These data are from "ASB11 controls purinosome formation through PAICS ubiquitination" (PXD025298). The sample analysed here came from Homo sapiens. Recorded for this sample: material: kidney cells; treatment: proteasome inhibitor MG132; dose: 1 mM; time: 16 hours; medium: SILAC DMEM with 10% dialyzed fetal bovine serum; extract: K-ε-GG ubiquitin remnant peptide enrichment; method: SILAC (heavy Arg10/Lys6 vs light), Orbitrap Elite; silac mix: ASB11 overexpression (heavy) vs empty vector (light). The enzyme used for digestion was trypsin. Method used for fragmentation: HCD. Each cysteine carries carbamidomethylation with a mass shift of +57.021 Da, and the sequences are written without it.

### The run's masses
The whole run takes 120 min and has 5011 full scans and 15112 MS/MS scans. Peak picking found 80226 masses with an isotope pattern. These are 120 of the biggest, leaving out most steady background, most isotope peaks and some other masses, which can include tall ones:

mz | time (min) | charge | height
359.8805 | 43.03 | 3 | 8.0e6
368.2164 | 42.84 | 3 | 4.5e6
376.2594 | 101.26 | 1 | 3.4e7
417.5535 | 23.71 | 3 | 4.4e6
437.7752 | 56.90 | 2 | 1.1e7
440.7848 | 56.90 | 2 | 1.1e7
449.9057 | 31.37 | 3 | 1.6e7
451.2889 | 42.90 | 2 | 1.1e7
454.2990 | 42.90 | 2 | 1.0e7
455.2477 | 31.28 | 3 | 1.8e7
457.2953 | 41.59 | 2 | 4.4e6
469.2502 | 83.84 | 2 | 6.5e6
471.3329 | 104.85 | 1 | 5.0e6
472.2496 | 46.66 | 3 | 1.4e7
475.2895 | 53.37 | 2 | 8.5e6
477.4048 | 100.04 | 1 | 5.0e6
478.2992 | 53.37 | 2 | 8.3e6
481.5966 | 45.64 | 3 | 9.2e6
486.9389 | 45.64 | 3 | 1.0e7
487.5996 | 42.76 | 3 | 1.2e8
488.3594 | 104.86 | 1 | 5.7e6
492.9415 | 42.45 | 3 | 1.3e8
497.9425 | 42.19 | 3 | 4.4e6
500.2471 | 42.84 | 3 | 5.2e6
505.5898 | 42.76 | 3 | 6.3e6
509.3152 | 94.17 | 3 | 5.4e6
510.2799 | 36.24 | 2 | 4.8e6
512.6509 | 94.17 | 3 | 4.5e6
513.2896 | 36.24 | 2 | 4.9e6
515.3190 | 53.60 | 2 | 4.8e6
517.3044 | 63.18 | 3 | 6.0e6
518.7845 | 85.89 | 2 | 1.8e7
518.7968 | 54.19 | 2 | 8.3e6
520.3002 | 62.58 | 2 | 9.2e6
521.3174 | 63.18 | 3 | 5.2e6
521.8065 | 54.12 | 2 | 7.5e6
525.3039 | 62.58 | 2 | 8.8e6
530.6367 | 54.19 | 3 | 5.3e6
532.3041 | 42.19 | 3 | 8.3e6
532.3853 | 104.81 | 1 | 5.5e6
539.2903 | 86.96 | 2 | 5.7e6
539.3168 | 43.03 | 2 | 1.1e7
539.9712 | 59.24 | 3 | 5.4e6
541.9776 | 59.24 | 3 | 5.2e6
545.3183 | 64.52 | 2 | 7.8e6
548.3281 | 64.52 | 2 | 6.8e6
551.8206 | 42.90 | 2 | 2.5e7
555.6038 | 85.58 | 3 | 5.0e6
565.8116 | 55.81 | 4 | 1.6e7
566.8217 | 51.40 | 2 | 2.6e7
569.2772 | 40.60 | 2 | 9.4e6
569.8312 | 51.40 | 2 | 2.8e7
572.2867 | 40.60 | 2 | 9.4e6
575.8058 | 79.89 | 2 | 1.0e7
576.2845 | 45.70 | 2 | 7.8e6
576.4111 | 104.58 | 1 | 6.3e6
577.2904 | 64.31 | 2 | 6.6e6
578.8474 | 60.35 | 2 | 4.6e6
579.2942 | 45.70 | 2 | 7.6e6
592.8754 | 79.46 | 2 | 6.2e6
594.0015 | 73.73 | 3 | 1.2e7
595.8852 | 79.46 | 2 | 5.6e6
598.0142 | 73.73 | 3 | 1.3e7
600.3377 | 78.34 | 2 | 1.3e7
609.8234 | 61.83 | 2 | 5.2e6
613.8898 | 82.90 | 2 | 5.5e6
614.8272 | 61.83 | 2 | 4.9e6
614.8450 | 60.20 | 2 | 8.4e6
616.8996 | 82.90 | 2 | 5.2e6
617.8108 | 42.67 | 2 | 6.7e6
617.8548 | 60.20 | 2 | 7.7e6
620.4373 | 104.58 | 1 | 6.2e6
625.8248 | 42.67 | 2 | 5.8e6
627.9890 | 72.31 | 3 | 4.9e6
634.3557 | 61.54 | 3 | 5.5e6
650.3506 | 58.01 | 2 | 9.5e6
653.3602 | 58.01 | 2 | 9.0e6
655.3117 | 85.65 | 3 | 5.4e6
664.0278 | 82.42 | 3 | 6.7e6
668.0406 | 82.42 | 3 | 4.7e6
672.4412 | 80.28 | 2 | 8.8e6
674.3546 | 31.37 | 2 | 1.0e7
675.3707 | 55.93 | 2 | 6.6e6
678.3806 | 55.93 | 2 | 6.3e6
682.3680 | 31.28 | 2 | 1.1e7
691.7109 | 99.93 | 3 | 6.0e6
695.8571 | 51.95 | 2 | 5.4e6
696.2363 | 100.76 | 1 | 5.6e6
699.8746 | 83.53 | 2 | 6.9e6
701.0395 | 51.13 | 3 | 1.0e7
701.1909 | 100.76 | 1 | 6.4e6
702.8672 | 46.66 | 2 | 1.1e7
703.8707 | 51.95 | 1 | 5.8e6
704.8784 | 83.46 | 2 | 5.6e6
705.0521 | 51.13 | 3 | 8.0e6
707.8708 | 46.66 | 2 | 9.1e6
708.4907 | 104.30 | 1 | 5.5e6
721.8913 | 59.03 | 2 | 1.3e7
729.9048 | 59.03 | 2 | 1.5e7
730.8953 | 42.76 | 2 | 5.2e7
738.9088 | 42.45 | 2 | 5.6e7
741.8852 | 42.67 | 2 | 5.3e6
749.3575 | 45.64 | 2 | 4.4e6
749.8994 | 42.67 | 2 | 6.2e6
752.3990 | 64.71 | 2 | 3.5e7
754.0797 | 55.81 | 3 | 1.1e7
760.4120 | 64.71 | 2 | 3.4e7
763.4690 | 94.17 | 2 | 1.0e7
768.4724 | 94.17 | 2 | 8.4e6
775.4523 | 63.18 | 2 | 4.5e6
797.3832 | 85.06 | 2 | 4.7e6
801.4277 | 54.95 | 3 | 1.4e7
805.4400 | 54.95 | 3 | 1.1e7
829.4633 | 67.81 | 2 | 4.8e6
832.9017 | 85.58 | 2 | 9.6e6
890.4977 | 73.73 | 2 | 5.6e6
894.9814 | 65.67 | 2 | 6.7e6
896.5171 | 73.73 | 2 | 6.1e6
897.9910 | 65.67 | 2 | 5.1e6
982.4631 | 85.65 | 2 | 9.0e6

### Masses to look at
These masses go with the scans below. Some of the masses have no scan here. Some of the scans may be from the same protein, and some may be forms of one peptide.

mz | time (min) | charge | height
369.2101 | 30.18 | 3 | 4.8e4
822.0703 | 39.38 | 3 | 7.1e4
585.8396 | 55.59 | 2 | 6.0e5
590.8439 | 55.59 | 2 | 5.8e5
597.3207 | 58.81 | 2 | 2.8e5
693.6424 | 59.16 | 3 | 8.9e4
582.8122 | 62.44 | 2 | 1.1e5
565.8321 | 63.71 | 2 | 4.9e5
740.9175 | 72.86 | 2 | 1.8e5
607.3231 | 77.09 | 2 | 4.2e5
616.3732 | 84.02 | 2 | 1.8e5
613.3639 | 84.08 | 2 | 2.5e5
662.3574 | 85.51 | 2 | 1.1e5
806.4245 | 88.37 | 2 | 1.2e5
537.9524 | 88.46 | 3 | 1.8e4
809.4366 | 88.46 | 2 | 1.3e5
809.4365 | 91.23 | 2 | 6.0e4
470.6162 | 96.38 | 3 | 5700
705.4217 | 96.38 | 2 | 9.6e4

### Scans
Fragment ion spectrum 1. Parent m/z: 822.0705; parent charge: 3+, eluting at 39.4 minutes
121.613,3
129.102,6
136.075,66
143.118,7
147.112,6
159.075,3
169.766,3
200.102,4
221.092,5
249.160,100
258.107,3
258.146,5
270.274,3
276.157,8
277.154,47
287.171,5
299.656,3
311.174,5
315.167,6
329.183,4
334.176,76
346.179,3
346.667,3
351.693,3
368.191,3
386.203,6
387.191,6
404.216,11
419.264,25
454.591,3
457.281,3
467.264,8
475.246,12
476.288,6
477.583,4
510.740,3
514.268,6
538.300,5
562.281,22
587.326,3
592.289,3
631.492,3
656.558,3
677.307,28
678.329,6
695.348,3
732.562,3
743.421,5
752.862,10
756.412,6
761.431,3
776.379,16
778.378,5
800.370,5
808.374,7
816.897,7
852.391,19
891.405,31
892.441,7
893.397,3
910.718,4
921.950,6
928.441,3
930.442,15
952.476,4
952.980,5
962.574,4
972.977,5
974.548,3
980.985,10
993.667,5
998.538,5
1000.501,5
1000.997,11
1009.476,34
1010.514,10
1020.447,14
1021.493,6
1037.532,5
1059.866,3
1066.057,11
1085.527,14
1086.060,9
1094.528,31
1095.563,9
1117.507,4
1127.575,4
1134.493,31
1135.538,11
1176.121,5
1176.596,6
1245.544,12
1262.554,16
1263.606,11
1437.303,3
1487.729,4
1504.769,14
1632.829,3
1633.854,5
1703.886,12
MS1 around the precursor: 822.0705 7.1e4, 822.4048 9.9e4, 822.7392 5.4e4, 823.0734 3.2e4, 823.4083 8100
Top candidate: LYGLGTGVAQK(+114.04)QNEDVDSAQEK
Probability: 0.99
Peaks accounted for:
- a2, 249.16
- b3, 334.18
- imm Y, 136.08
- b2, 277.15
- y18 2+, 1009.48
- y10, 1134.49
- y8, 891.41
- y20 2+, 1094.53
- y6, 677.31
- y5, 562.28
- y14 2+, 852.39
- y11, 1262.55
- y7, 776.38
- y16 2+, 930.44
- y9, 1020.45
- y20-H2O 2+, 1085.53
- y11-NH3, 1245.54
- y4, 475.25
- y3, 404.22
- y12 2+, 752.86
- y17 2+, 980.99
- y2, 276.16
- y13-NH3 2+, 808.37
- y3-H2O, 386.20
- y1, 147.11
- GTGV internal, 315.17
- y1-H2O, 129.10
- y3-NH3, 387.19
- YG internal, 221.09
- y2-H2O, 258.15
- b8-H2O, 743.42
- AQ internal, 200.10
- GLGT internal, 329.18
- y9 2+, 510.74
- y15-NH3 2+, 893.40
- b8, 761.43
- b6-H2O, 587.33
- GT internal, 159.08
- QE internal, 258.11

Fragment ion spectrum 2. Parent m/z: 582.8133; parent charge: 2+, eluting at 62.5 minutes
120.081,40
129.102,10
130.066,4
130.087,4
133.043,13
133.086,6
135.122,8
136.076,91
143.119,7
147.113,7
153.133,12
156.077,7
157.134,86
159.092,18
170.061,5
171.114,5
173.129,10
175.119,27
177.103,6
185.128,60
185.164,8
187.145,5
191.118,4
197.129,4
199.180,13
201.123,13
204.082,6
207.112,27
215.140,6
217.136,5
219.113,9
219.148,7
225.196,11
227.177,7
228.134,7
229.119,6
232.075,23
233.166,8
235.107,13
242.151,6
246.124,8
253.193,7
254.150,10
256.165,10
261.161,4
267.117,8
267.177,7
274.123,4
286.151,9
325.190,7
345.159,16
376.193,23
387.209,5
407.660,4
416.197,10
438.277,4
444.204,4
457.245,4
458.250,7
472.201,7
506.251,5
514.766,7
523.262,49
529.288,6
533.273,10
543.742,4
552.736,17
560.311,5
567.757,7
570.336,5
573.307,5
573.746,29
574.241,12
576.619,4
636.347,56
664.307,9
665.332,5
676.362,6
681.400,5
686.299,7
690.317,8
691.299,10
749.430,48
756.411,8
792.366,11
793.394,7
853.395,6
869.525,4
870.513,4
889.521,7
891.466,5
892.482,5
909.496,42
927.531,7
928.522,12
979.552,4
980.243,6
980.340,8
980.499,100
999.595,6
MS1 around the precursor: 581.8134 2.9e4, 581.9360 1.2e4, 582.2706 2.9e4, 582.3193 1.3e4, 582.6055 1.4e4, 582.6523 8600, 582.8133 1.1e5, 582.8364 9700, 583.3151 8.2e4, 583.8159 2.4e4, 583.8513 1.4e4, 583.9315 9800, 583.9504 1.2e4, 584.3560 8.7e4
Top candidate: AIACLLFGGSR
Probability: 0.99
Peaks accounted for:
- y9, 980.50
- a2, 157.13
- b2, 185.13
- y6, 636.35
- y5, 523.26
- y7, 749.43
- imm F, 120.08
- y1, 175.12
- AC internal, 232.08
- y4, 376.19
- IAC internal, 345.16
- LL-CO internal, 199.18
- imm C(cam), 133.04
- b4, 416.20
- b3, 256.17
- CL-CO internal, 246.12
- LF-CO internal, 233.17
- LL internal, 227.18
- IACL internal, 458.25
- AC-CO internal, 204.08
- CLL internal, 387.21
- CL internal, 274.12
- LF internal, 261.16

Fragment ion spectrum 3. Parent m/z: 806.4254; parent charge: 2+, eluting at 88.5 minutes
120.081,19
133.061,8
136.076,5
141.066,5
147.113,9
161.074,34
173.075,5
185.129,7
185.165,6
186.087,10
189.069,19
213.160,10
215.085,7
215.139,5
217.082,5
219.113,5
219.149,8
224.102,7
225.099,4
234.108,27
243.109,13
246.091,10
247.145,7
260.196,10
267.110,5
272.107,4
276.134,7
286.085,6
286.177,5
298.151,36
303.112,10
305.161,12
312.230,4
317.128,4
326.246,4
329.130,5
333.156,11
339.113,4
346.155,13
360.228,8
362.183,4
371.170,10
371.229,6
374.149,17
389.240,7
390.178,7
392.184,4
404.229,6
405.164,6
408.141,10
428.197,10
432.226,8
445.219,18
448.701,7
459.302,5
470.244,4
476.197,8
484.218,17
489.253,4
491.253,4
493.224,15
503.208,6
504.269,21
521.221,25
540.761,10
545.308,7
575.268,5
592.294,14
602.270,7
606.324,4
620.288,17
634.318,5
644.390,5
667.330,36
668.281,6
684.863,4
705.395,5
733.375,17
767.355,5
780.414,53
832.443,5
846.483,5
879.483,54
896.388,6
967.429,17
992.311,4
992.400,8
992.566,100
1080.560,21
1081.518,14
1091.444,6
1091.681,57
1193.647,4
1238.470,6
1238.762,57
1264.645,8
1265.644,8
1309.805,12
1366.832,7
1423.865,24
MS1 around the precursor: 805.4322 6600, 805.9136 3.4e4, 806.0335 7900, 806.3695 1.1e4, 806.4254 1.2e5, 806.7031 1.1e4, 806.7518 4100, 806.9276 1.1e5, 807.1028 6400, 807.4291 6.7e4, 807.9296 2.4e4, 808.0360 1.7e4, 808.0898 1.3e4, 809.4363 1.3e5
Top candidate: GMGGAFVLVLYDEIK
Probability: 0.98
Peaks accounted for:
- y8, 992.57
- y7, 879.48
- y6, 780.41
- y5, 667.33
- a2, 161.07
- b6, 521.22
- y4, 504.27
- imm F, 120.08
- b2, 189.07
- b7, 620.29
- b5, 374.15
- b8, 733.38
- a6, 493.22
- a7, 592.29
- a5, 346.16
- GGAF internal, 333.16
- y2, 260.20
- b4, 303.11
- GGA internal, 186.09
- YDE internal, 408.14
- b3, 246.09
- y1, 147.11
- FVL internal, 360.23
- y3, 389.24
- b7-H2O, 602.27
- GAF internal, 276.13
- b6-H2O, 503.21
- y3-H2O, 371.23
- FVLV internal, 459.30
- b9, 832.44
- imm Y, 136.08
- LVL internal, 326.25
- VLV internal, 312.23
- MGGA internal, 317.13
- VLYD internal, 491.25
- LYD internal, 392.18
Probable second peptide in the scan: EHMGNVVEALIALTN [z=2] - y1 133.06, y2 234.11, b2 267.11, y6 644.39, b6 668.28, b7 767.36, b8 896.39, b9 967.43, b12 1264.65

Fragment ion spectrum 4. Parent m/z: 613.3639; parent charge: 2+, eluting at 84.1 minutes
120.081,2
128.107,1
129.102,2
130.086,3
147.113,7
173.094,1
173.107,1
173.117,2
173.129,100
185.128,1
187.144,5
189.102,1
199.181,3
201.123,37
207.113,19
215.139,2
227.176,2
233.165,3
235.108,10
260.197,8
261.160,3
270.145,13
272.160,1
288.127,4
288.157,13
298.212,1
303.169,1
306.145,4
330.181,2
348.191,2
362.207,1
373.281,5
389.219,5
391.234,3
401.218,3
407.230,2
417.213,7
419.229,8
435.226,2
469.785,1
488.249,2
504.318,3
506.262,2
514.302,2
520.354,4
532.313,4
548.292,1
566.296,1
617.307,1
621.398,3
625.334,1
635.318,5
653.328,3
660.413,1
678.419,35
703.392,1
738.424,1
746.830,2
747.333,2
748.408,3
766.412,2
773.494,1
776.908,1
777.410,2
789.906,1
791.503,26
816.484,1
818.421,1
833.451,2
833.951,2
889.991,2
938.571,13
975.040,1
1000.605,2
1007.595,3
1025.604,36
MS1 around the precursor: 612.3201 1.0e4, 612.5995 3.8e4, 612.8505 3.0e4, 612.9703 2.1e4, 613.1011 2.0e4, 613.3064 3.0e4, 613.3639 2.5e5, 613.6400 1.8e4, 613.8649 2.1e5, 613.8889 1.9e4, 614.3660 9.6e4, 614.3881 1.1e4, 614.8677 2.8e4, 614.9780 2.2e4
Top candidate: SLSFLGTFILK
Probability: 0.99
Peaks accounted for:
- a2, 173.13
- b2, 201.12
- y9, 1025.60
- y6, 678.42
- y7, 791.50
- SF-CO internal, 207.11
- y8, 938.57
- b3-H2O, 270.15
- b3, 288.16
- SF internal, 235.11
- y2, 260.20
- FLGT internal, 419.23
- y1, 147.11
- b4-H2O, 417.21
- y3, 373.28
- GTF internal, 306.15
- y4, 520.35
- y5, 621.40
- FL-CO internal, 233.17
- IL-CO internal, 199.18
- y1-NH3, 130.09
- y9-H2O, 1007.60
- FL internal, 261.16
- imm F, 120.08
- LSF internal, 348.19
- y1-H2O, 129.10
- IL internal, 227.18
- LSF-H2O internal, 330.18
- b4, 435.23
- a4, 407.23
- TFI internal, 362.21
- LGT internal, 272.16
- y7-H2O, 773.49
- y6-H2O, 660.41
- y8 2+, 469.79

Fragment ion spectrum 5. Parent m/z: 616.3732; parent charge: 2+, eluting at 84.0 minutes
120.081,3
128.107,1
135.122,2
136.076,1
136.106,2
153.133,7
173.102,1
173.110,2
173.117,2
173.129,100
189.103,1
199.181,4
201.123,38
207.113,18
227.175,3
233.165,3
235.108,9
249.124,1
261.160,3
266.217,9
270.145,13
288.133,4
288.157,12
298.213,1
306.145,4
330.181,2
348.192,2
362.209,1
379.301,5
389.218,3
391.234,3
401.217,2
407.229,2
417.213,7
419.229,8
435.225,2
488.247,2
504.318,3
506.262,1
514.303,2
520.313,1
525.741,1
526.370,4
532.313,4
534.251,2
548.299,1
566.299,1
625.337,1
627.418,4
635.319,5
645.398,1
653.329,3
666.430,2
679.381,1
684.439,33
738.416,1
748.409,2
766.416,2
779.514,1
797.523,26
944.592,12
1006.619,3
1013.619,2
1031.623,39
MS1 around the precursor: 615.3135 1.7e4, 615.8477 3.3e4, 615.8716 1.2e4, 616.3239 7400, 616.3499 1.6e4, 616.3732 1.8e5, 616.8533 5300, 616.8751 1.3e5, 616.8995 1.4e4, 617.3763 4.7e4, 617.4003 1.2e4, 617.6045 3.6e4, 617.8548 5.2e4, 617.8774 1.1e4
Against scan 4, this peptide measures about 6.02 Da heavier. Recurring here: scan 4's b2, b3 and b4. Shifted by that mass: scan 4's y1 to 153.13, y2 to 266.22, y3 to 379.30, y4 to 526.37, y5 to 627.42.
Top candidate: SLSFLGTFILK(+6.02)
Probability: 0.99
Peaks accounted for:
- a2, 173.13
- y9, 1031.62
- b2, 201.12
- y6, 684.44
- y7, 797.52
- SF-CO internal, 207.11
- b3-H2O, 270.15
- b3, 288.16
- y8, 944.59
- SF internal, 235.11
- y2, 266.22
- FLGT internal, 419.23
- b4-H2O, 417.21
- y1, 153.13
- y3, 379.30
- y4, 526.37
- IL-CO internal, 199.18
- y5, 627.42
- GTF internal, 306.15
- GTF-H2O internal, 288.13
- imm F, 120.08
- FL-CO internal, 233.17
- IL internal, 227.18
- FL internal, 261.16
- LSF internal, 348.19
- LSF-H2O internal, 330.18
- y9-H2O, 1013.62
- y1-NH3, 136.11
- y1-H2O, 135.12
- b4, 435.23
- y6-H2O, 666.43
- a4, 407.23
- y7-H2O, 779.51
- TF internal, 249.12
- TFI internal, 362.21

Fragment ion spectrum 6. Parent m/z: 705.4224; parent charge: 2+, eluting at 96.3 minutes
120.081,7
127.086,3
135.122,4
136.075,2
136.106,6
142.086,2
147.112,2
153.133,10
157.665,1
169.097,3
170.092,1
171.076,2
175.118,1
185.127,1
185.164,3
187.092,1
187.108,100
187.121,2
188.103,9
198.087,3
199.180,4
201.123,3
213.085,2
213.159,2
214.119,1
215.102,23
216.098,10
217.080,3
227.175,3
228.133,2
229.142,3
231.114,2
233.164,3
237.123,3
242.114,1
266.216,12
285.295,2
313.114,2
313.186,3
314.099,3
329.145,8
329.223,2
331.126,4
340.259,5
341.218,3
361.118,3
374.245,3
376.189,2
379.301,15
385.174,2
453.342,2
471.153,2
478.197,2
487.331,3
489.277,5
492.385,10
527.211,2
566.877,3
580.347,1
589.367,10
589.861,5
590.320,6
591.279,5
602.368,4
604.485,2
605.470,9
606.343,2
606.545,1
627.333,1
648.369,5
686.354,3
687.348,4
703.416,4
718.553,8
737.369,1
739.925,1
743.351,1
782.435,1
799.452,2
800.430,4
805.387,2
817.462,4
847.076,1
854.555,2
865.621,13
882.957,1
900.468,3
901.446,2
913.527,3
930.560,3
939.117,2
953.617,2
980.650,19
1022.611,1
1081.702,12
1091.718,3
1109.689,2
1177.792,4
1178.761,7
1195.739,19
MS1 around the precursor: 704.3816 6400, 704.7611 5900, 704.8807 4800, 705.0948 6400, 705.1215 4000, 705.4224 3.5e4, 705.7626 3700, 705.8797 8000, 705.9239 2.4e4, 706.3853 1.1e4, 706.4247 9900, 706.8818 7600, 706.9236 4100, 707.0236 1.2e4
Top candidate: DVNTDFLLILLK(+6.02)
Probability: 0.99
Peaks accounted for:
- a2, 187.11
- b2, 215.10
- y8, 980.65
- y10, 1195.74
- y3, 379.30
- y7, 865.62
- y9, 1081.70
- y2, 266.22
- NT internal, 216.10
- y4, 492.39
- y1, 153.13
- y10-H2O 2+, 589.37
- y5, 605.47
- NT-CO internal, 188.10
- y6, 718.55
- b3, 329.15
- imm F, 120.08
- y1-NH3, 136.11
- y10-NH3 2+, 589.86
- LLI internal, 340.26
- DFLL internal, 489.28
- LL-CO internal, 199.18
- NTD internal, 331.13
- y1-H2O, 135.12
- LL internal, 227.18
- FLL internal, 374.25
- FLLI internal, 487.33
- NT-H2O internal, 198.09
- TD internal, 217.08
- DFL internal, 376.19
- NTD-H2O internal, 313.11
- NTDF internal, 478.20
- b5-H2O, 527.21
- LLIL internal, 453.34
- VN internal, 214.12

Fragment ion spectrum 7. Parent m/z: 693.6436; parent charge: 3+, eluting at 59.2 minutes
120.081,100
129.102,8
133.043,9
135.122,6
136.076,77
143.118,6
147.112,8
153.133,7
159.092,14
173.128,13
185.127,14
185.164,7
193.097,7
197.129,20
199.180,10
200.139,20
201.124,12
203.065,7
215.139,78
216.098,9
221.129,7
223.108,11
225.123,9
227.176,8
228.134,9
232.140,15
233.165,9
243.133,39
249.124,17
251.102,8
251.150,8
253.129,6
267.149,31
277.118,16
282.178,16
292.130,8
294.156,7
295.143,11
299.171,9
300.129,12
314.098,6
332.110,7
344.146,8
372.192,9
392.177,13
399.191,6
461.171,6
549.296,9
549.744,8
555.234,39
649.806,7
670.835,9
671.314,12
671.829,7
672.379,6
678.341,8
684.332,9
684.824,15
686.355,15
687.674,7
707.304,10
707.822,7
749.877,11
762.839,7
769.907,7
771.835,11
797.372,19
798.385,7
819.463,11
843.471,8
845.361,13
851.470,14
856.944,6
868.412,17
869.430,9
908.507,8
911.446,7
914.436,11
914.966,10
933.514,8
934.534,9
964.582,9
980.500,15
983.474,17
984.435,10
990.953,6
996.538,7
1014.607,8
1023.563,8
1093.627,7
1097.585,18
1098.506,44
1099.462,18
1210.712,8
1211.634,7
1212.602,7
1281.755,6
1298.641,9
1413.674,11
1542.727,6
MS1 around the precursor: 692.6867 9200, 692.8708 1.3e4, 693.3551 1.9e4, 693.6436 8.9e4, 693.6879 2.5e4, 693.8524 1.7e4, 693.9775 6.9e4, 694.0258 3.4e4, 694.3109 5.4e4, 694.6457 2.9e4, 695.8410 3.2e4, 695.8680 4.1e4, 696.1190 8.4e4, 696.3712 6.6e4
Top candidate: ELFFEDSIDDAK(+114.04)YCGR
Probability: 0.99
Peaks accounted for:
- imm F, 120.08
- a2, 215.14
- imm Y, 136.08
- y8, 1098.51
- y4, 555.23
- b2, 243.13
- FF-CO internal, 267.15
- y5, 797.37
- y6, 868.41
- FE-CO internal, 249.12
- y7, 983.47
- FE internal, 277.12
- y2, 232.14
- SI-CO internal, 173.13
- y3, 392.18
- y13 2+, 845.36
- SI internal, 201.12
- y12 2+, 771.84
- FF internal, 295.14
- y11 2+, 707.30
- y6 13C, 869.43
- b2-H2O, 225.12
- b3-H2O, 372.19
- imm C(cam), 133.04
- IDD internal, 344.15
- y8 2+, 549.74
- b12 2+, 762.84
- EDS internal, 332.11
- y10 2+, 649.81
- y5 13C, 798.39
- DS internal, 203.07
- y5 2+, 399.19
- EDS-H2O internal, 314.10

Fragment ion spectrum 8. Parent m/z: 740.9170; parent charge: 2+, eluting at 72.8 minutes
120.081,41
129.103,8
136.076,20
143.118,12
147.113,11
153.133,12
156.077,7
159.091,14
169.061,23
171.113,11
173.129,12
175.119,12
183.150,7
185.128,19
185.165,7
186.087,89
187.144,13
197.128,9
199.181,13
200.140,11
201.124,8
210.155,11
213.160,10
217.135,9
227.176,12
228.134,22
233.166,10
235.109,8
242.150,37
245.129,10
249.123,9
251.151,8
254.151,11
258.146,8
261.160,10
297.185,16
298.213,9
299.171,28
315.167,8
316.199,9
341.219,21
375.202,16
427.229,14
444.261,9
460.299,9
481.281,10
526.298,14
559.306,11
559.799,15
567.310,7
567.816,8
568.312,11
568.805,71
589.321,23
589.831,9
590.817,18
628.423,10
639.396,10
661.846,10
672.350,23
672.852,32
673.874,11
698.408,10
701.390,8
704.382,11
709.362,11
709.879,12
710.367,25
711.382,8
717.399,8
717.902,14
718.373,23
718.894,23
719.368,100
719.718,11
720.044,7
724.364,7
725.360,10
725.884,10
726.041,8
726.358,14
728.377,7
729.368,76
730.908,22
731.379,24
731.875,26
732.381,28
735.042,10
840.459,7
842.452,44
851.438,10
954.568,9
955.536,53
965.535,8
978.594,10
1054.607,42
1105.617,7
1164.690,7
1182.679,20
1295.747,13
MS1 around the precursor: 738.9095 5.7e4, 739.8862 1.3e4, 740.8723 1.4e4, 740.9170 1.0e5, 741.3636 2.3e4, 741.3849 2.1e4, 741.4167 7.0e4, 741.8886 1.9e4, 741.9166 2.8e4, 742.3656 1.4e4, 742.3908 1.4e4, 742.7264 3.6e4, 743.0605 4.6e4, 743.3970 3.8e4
Top candidate: GQIQVILGPMFSGK(+6.02)
Probability: 0.99
Peaks accounted for:
- b2, 186.09
- y7, 729.37
- y9, 955.54
- y8, 842.45
- y10, 1054.61
- imm F, 120.08
- b3, 299.17
- y6, 672.35
- b2-NH3, 169.06
- IQV internal, 341.22
- y3, 297.19
- b5, 526.30
- b4, 427.23
- y12, 1295.75
- y1, 153.13
- y2, 210.16

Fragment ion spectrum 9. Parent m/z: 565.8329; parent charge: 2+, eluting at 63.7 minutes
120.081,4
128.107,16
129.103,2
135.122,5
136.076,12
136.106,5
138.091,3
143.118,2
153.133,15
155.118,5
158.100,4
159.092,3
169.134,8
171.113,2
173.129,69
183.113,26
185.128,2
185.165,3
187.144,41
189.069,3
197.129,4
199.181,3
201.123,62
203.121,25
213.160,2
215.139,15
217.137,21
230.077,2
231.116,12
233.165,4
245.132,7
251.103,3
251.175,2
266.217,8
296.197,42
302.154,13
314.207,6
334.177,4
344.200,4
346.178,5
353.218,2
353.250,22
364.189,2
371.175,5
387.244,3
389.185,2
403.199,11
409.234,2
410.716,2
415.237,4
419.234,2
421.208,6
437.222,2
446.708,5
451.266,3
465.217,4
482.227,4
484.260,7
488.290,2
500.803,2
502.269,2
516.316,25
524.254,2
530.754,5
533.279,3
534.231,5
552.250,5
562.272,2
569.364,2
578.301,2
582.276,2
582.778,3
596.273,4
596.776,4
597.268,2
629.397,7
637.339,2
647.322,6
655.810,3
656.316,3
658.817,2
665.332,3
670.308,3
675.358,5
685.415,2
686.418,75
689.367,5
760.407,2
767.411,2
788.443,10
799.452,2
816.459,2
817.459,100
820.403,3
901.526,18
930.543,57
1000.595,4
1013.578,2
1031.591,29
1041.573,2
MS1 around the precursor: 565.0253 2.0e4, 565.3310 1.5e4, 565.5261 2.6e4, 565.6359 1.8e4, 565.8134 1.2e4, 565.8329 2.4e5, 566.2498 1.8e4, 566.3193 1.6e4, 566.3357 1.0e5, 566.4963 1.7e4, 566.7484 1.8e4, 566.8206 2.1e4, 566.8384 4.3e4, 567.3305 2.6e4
Top candidate: VTIMGIYSIK(+6.02)
Probability: 0.99
Peaks accounted for:
- y7, 817.46
- y6, 686.42
- a2, 173.13
- b2, 201.12
- y8, 930.54
- b3-H2O, 296.20
- TI-CO internal, 187.14
- y9, 1031.59
- b2-H2O, 183.11
- y4, 516.32
- y3, 353.25
- IM-CO internal, 217.14
- y1, 153.13
- TI internal, 215.14
- IMG internal, 302.15
- imm Y, 136.08
- TIMG internal, 403.20
- y2, 266.22
- IM internal, 245.13
- b5-H2O, 484.26
- y5, 629.40
- GIYS internal, 421.21
- b3, 314.21
- y1-NH3, 136.11
- y1-H2O, 135.12
- TIM internal, 346.18
- IMGI internal, 415.24
- MGIY internal, 465.22
- GIY internal, 334.18
- TI-H2O internal, 197.13
- YS internal, 251.10
- MG internal, 189.07
- GI internal, 171.11
- y7-H2O, 799.45
- y7 2+, 409.23
- GI-CO internal, 143.12
- y9-H2O, 1013.58
- b5, 502.27
- IYS internal, 364.19
- b7-H2O, 760.41

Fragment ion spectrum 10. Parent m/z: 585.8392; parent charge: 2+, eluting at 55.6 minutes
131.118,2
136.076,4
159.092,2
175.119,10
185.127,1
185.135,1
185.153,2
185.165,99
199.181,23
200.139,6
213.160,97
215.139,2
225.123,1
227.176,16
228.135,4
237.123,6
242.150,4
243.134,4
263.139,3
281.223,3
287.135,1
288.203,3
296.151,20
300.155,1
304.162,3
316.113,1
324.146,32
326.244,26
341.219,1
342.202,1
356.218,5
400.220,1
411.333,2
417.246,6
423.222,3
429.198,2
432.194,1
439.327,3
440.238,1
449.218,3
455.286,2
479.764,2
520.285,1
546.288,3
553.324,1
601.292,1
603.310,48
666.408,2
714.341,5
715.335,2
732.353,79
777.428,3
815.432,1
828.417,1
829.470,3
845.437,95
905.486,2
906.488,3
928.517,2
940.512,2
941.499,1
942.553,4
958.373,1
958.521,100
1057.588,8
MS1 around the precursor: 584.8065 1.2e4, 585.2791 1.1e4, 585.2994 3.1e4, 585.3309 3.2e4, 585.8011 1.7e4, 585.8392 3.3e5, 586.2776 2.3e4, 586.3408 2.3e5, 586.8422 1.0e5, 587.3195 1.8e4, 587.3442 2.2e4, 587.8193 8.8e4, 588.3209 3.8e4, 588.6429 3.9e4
Top candidate: LVILEGELER
Probability: 0.99
Peaks accounted for:
- y8, 958.52
- a2, 185.17
- b2, 213.16
- y7, 845.44
- y6, 732.35
- y5, 603.31
- b3, 326.24
- IL-CO internal, 199.18
- IL internal, 227.18
- y1, 175.12
- y9, 1057.59
- y3, 417.25
- ILE internal, 356.22
- y6-H2O, 714.34
- LE internal, 243.13
- y7 2+, 423.22
- b4, 439.33
- y4, 546.29
- y2, 304.16
- VILE internal, 455.29
- LE-CO internal, 215.14
- y6-H2O 13C, 715.34
- y8 2+, 479.76
- a4, 411.33
- LEGE internal, 429.20
- y8-H2O, 940.51
- y3-NH3, 400.22
- y8-NH3, 941.50
- y2-NH3, 287.14
- LE-H2O internal, 225.12
- LEG internal, 300.16
- EGE internal, 316.11
- y7-NH3, 828.42

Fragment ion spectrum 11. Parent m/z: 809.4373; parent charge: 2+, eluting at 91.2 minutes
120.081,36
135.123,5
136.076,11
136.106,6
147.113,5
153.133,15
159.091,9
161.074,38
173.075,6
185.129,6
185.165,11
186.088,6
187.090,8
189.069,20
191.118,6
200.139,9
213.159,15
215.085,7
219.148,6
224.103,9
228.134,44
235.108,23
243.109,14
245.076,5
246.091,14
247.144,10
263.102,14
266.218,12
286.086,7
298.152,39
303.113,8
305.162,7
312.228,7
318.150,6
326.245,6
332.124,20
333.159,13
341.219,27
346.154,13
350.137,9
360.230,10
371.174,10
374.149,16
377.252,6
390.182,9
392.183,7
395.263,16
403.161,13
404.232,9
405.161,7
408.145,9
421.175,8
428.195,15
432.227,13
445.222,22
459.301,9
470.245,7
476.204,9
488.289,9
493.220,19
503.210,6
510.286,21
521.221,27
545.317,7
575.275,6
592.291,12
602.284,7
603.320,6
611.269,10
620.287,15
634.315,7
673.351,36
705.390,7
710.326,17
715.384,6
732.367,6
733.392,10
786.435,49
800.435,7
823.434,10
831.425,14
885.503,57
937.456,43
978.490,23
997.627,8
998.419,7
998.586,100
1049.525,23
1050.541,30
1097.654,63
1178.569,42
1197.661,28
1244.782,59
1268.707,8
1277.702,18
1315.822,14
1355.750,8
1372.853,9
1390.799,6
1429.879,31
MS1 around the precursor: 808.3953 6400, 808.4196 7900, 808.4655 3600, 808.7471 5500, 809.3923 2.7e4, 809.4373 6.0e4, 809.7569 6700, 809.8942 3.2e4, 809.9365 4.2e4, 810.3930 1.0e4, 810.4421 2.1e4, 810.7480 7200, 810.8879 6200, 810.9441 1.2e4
Against scan 3, this peptide measures about 6.02 Da heavier. The peaks in common include scan 3's b2, b3, b4, b5, b6 and b7. Moved by the same mass: that scan's y1 to 153.13, y2 to 266.22, y3 to 395.26, y4 to 510.29, y5 to 673.35.
Top candidate: GMGGAFVLVLYDEIK(+6.02)
Probability: 0.75
Runners-up: GMGGAFVLVLYDELK(+6.02) (0.20)
The sequence fits with Ile and with Leu.
Fragments explained for the leading candidate:
- y8, 998.59
- y9, 1097.65
- y7, 885.50
- y6, 786.44
- a2, 161.07
- imm F, 120.08
- y5, 673.35
- b6, 521.22
- y4, 510.29
- b2, 189.07
- a6, 493.22
- b5, 374.15
- y3, 395.26
- b7, 620.29
- y1, 153.13
- b3, 246.09
- a5, 346.15
- GGAF internal, 333.16
- a7, 592.29
- y2, 266.22
- imm Y, 136.08
- FVL internal, 360.23
- YDE internal, 408.15
- FVLV internal, 459.30
- b4, 303.11
- y12-NH3, 1355.75
- LYD internal, 392.18
- p-H2O 2+, 800.44
- VLV internal, 312.23
- LVL internal, 326.25
- y3-H2O, 377.25
- GGA internal, 186.09
- b6-H2O, 503.21
- y1-NH3, 136.11
- y1-H2O, 135.12

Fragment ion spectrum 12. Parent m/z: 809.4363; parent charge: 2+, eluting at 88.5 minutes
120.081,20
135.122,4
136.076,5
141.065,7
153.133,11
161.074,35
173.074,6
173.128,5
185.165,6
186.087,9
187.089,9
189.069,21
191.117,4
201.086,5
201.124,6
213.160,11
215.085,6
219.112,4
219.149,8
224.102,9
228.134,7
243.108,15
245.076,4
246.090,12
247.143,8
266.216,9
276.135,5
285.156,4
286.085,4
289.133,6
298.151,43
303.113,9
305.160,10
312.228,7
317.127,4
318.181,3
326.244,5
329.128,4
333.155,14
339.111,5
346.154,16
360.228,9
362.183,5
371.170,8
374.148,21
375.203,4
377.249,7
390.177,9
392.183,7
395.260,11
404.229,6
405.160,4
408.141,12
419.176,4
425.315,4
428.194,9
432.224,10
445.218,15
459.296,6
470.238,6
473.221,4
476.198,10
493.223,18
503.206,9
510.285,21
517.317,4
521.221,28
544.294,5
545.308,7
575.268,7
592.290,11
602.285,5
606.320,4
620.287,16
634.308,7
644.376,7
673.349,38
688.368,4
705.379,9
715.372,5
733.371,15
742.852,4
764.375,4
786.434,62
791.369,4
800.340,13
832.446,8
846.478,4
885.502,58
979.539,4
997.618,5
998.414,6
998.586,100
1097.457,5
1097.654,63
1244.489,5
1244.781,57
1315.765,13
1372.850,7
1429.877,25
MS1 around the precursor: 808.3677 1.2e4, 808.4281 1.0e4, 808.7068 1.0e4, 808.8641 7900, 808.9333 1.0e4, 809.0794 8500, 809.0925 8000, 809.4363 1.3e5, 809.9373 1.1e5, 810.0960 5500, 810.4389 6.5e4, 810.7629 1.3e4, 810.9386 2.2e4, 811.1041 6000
Compared with scan 3, the neutral mass is about 6.02 Da heavier. The peaks in common include scan 3's b2, b3, b4, b5, b6, b7, b8 and b9. Moved by the same mass: that scan's y1 to 153.13, y2 to 266.22, y3 to 395.26, y4 to 510.29, y5 to 673.35.
Top candidate: GMGGAFVLVLYDEIK(+6.02)
Probability: 0.75
Runners-up: GMGGAFVLVLYDELK(+6.02) (0.20)
The sequence fits with Ile and with Leu.
Fragments explained for the leading candidate:
- y8, 998.59
- y9, 1097.65
- y6, 786.43
- y7, 885.50
- y5, 673.35
- a2, 161.07
- b6, 521.22
- b2, 189.07
- y4, 510.29
- b5, 374.15
- imm F, 120.08
- a6, 493.22
- b7, 620.29
- a5, 346.15
- b8, 733.37
- GGAF internal, 333.16
- y11, 1315.77
- YDE internal, 408.14
- b3, 246.09
- y1, 153.13
- VL internal, 213.16
- a7, 592.29
- y3, 395.26
- FVL internal, 360.23
- y2, 266.22
- b4, 303.11
- b6-H2O, 503.21
- a8, 705.38
- GGA internal, 186.09
- FV internal, 247.14
- b9, 832.45
- FV-CO internal, 219.15
- LYD internal, 392.18
- VLV internal, 312.23
- y3-H2O, 377.25
- FVLV internal, 459.30
- VL-CO internal, 185.17
- GAF internal, 276.14
- LVL internal, 326.24
- imm Y, 136.08
- MGGA internal, 317.13
- GAFV internal, 375.20
- y1-H2O, 135.12
- AF internal, 219.11
- DE internal, 245.08
- VLVL internal, 425.32
- AF-CO internal, 191.12
- AFV internal, 318.18

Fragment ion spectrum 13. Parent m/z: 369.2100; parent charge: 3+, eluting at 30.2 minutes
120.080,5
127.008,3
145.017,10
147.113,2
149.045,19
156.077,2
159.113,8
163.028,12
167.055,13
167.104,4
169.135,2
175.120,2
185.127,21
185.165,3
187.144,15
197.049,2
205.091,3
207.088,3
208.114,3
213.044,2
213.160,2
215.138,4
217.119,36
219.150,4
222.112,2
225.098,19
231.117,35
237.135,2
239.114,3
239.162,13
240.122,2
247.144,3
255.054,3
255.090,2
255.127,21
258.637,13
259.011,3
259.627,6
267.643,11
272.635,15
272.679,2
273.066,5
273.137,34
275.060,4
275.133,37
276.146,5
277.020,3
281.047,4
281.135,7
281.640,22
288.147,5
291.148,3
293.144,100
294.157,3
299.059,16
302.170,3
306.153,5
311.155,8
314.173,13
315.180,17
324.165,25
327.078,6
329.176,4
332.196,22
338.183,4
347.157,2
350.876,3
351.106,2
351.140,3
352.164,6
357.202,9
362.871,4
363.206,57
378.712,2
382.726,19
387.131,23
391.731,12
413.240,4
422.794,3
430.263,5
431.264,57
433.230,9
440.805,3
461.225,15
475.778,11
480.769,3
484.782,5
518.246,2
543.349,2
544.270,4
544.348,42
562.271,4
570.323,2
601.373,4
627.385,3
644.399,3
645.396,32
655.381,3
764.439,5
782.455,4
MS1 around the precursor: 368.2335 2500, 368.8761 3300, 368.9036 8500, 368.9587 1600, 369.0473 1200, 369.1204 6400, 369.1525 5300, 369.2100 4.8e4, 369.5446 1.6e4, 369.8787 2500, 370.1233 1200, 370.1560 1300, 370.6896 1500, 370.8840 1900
Top candidate: HSVHTLVFR(+10.01)
Probability: 0.99
Peaks accounted for:
- y3, 431.26
- p-H2O 3+, 363.21
- y4, 544.35
- b4 2+, 231.12
- y5, 645.40
- b3, 324.17
- y2, 332.20
- b5 2+, 281.64
- y1, 185.13
- y6-H2O 2+, 382.73
- b2, 225.10
- b4, 461.23
- TL-CO internal, 187.14
- b5-H2O 2+, 272.64
- y6 2+, 391.73
- y8-H2O 2+, 475.78
- a4, 433.23
- y6-H2O, 764.44
- b3-H2O, 306.15
- imm F, 120.08
- y8 2+, 484.78
- TL internal, 215.14
- b6 2+, 338.18
- VF-CO internal, 219.15
- y6, 782.46
- b5, 562.27
- b6-H2O 2+, 329.18
- LV-CO internal, 185.17
- y5-H2O, 627.39
- VF internal, 247.14
- HT internal, 239.11
- b2-H2O, 207.09
- b4-H2O 2+, 222.11
- y4 2+, 272.68
- b7-H2O 2+, 378.71
- LV internal, 213.16
- VH internal, 237.14

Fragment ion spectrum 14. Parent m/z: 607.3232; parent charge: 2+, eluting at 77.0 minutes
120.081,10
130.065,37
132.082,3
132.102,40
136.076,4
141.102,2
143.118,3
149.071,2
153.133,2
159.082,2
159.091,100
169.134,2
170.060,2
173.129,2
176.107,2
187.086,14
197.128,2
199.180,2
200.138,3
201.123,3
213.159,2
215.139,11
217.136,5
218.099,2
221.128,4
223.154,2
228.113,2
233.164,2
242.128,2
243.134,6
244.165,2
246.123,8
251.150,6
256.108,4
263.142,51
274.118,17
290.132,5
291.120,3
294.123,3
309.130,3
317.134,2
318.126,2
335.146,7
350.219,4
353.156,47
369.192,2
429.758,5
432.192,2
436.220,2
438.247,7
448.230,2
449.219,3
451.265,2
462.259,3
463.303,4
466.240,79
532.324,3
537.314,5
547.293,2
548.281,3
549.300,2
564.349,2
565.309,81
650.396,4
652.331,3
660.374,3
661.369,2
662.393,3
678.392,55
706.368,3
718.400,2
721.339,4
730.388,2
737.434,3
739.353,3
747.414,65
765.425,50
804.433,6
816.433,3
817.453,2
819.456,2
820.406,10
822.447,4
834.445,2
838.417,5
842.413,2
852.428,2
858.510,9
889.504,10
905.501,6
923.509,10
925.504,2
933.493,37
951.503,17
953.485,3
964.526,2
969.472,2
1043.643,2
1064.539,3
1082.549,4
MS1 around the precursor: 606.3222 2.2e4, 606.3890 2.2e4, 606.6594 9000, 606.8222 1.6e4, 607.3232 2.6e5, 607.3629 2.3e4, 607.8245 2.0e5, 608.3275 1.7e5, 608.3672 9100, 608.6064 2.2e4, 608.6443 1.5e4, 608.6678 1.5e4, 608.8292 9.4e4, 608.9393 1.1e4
Top candidate: NTHIVISWMI
Probability: 0.99
Peaks accounted for:
- imm W, 159.09
- b5, 565.31
- b4, 466.24
- b7-H2O, 747.41
- b6, 678.39
- y2, 263.14
- b7, 765.43
- b3, 353.16
- y1, 132.10
- b8-H2O, 933.49
- b8, 951.50
- SW internal, 274.12
- a8, 923.51
- SW-CO internal, 246.12
- a4, 438.25
- b3-H2O, 335.15
- HI internal, 251.15
- WM-CO internal, 290.13
- a5, 537.31
- b9, 1082.55
- a6, 650.40
- HIV internal, 350.22
- SW-H2O internal, 256.11
- HIVI internal, 463.30
- IS internal, 201.12
- a7, 737.43
- y3, 449.22
- b5-NH3, 548.28
- b9-H2O, 1064.54
- y6-H2O, 730.39
- b6-NH3, 661.37
- WM internal, 318.13
- IS-CO internal, 173.13
- IV internal, 213.16
- b5-H2O, 547.29
- b4-H2O, 448.23
- THIV internal, 451.27
- HI-CO internal, 223.15

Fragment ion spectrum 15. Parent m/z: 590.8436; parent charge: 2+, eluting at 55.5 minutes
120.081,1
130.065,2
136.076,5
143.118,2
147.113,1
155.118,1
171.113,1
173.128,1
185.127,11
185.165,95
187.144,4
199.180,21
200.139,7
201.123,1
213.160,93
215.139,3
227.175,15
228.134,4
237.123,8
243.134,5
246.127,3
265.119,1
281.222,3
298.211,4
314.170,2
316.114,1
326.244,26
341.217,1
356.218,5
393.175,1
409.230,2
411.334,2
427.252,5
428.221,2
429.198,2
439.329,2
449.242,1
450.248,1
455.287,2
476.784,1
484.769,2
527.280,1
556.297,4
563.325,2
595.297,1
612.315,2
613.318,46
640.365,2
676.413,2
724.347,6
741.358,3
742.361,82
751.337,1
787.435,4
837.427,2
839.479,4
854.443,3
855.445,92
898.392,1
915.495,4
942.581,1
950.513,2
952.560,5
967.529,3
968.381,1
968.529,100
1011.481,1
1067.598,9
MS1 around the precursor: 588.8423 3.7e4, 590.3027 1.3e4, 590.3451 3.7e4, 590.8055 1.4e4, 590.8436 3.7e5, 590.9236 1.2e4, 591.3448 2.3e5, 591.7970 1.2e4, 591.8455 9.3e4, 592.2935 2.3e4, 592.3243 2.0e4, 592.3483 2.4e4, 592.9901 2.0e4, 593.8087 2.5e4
Compared with scan 10, the neutral mass is about 10.01 Da heavier. The peaks in common include scan 10's b2, b3 and b4. Shifted by that mass: scan 10's y1 to 185.13, y2 to 314.17, y3 to 427.25, y4 to 556.30, y5 to 613.32.
Top candidate: LVILEGELER(+10.01)
Probability: 0.99
Peaks accounted for:
- y8, 968.53
- a2, 185.17
- b2, 213.16
- y7, 855.45
- y6, 742.36
- y5, 613.32
- b3, 326.24
- IL-CO internal, 199.18
- IL internal, 227.18
- y1, 185.13
- y9, 1067.60
- y6-H2O, 724.35
- y3, 427.25
- LE internal, 243.13
- ILE internal, 356.22
- y4, 556.30
- LE-CO internal, 215.14
- y2, 314.17
- b4, 439.33
- VILE internal, 455.29
- y8 2+, 484.77
- y8-H2O, 950.51
- y7-H2O, 837.43
- LEGE internal, 429.20
- a4, 411.33
- EGE internal, 316.11

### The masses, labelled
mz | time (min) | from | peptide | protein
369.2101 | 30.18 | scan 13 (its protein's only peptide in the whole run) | HSVHTLVFR(+10.01) | PLRG1 (rests on one peptide)
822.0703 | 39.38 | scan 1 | LYGLGTGVAQK(+114.04)QNEDVDSAQEK | CNOT8
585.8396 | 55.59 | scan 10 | LVILEGELER | TPM2 (or a close relative)
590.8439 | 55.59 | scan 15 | LVILEGELER(+10.01) | TPM2 (or a close relative)
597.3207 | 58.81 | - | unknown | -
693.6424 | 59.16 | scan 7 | ELFFEDSIDDAK(+114.04)YCGR | CNOT8
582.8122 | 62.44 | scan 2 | AIACLLFGGSR | MCM5
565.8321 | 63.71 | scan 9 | VTIMGIYSIK(+6.02) | MCM5
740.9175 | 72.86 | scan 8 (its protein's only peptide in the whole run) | GQIQVILGPMFSGK(+6.02) | TK1 (rests on one peptide)
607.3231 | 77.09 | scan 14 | NTHIVISWMI | SLC25A5
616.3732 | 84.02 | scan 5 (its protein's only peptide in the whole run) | SLSFLGTFILK(+6.02) | DPAGT1 (rests on one peptide)
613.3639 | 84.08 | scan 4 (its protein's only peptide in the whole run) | SLSFLGTFILK | DPAGT1 (rests on one peptide)
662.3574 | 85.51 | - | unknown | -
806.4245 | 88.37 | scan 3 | GMGGAFVLVLYDEIK | SLC25A5 (or a close relative)
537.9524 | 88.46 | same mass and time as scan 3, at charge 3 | GMGGAFVLVLYDEIK | SLC25A5 (or a close relative)
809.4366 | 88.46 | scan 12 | GMGGAFVLVLYDEIK(+6.02) (I or L uncertain) | SLC25A5 (or a close relative)
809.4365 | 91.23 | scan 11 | GMGGAFVLVLYDEIK(+6.02) (I or L uncertain) | SLC25A5 (or a close relative)
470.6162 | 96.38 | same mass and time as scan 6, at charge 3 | DVNTDFLLILLK(+6.02) | DHX30
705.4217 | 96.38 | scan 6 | DVNTDFLLILLK(+6.02) | DHX30

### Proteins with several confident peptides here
- Scans 1 and 7: 2 peptides of CCR4-NOT transcription complex subunit 8 (CNOT8, Q9UFF9). These scans cover residues 243-280 of its 292 residues.
- Scans 2 and 9: 2 peptides of DNA replication licensing factor MCM5 (MCM5, P33992). These scans cover residues 263-272 and 352-362 of its 734 residues.
- Scans 3, 11, 12 and 14: 2 peptides of ADP/ATP translocase 2 (SLC25A5, P05141). These scans cover residues 207-216 and 281-295 of its 298 residues. 1 of the peptides could also come from a close relative.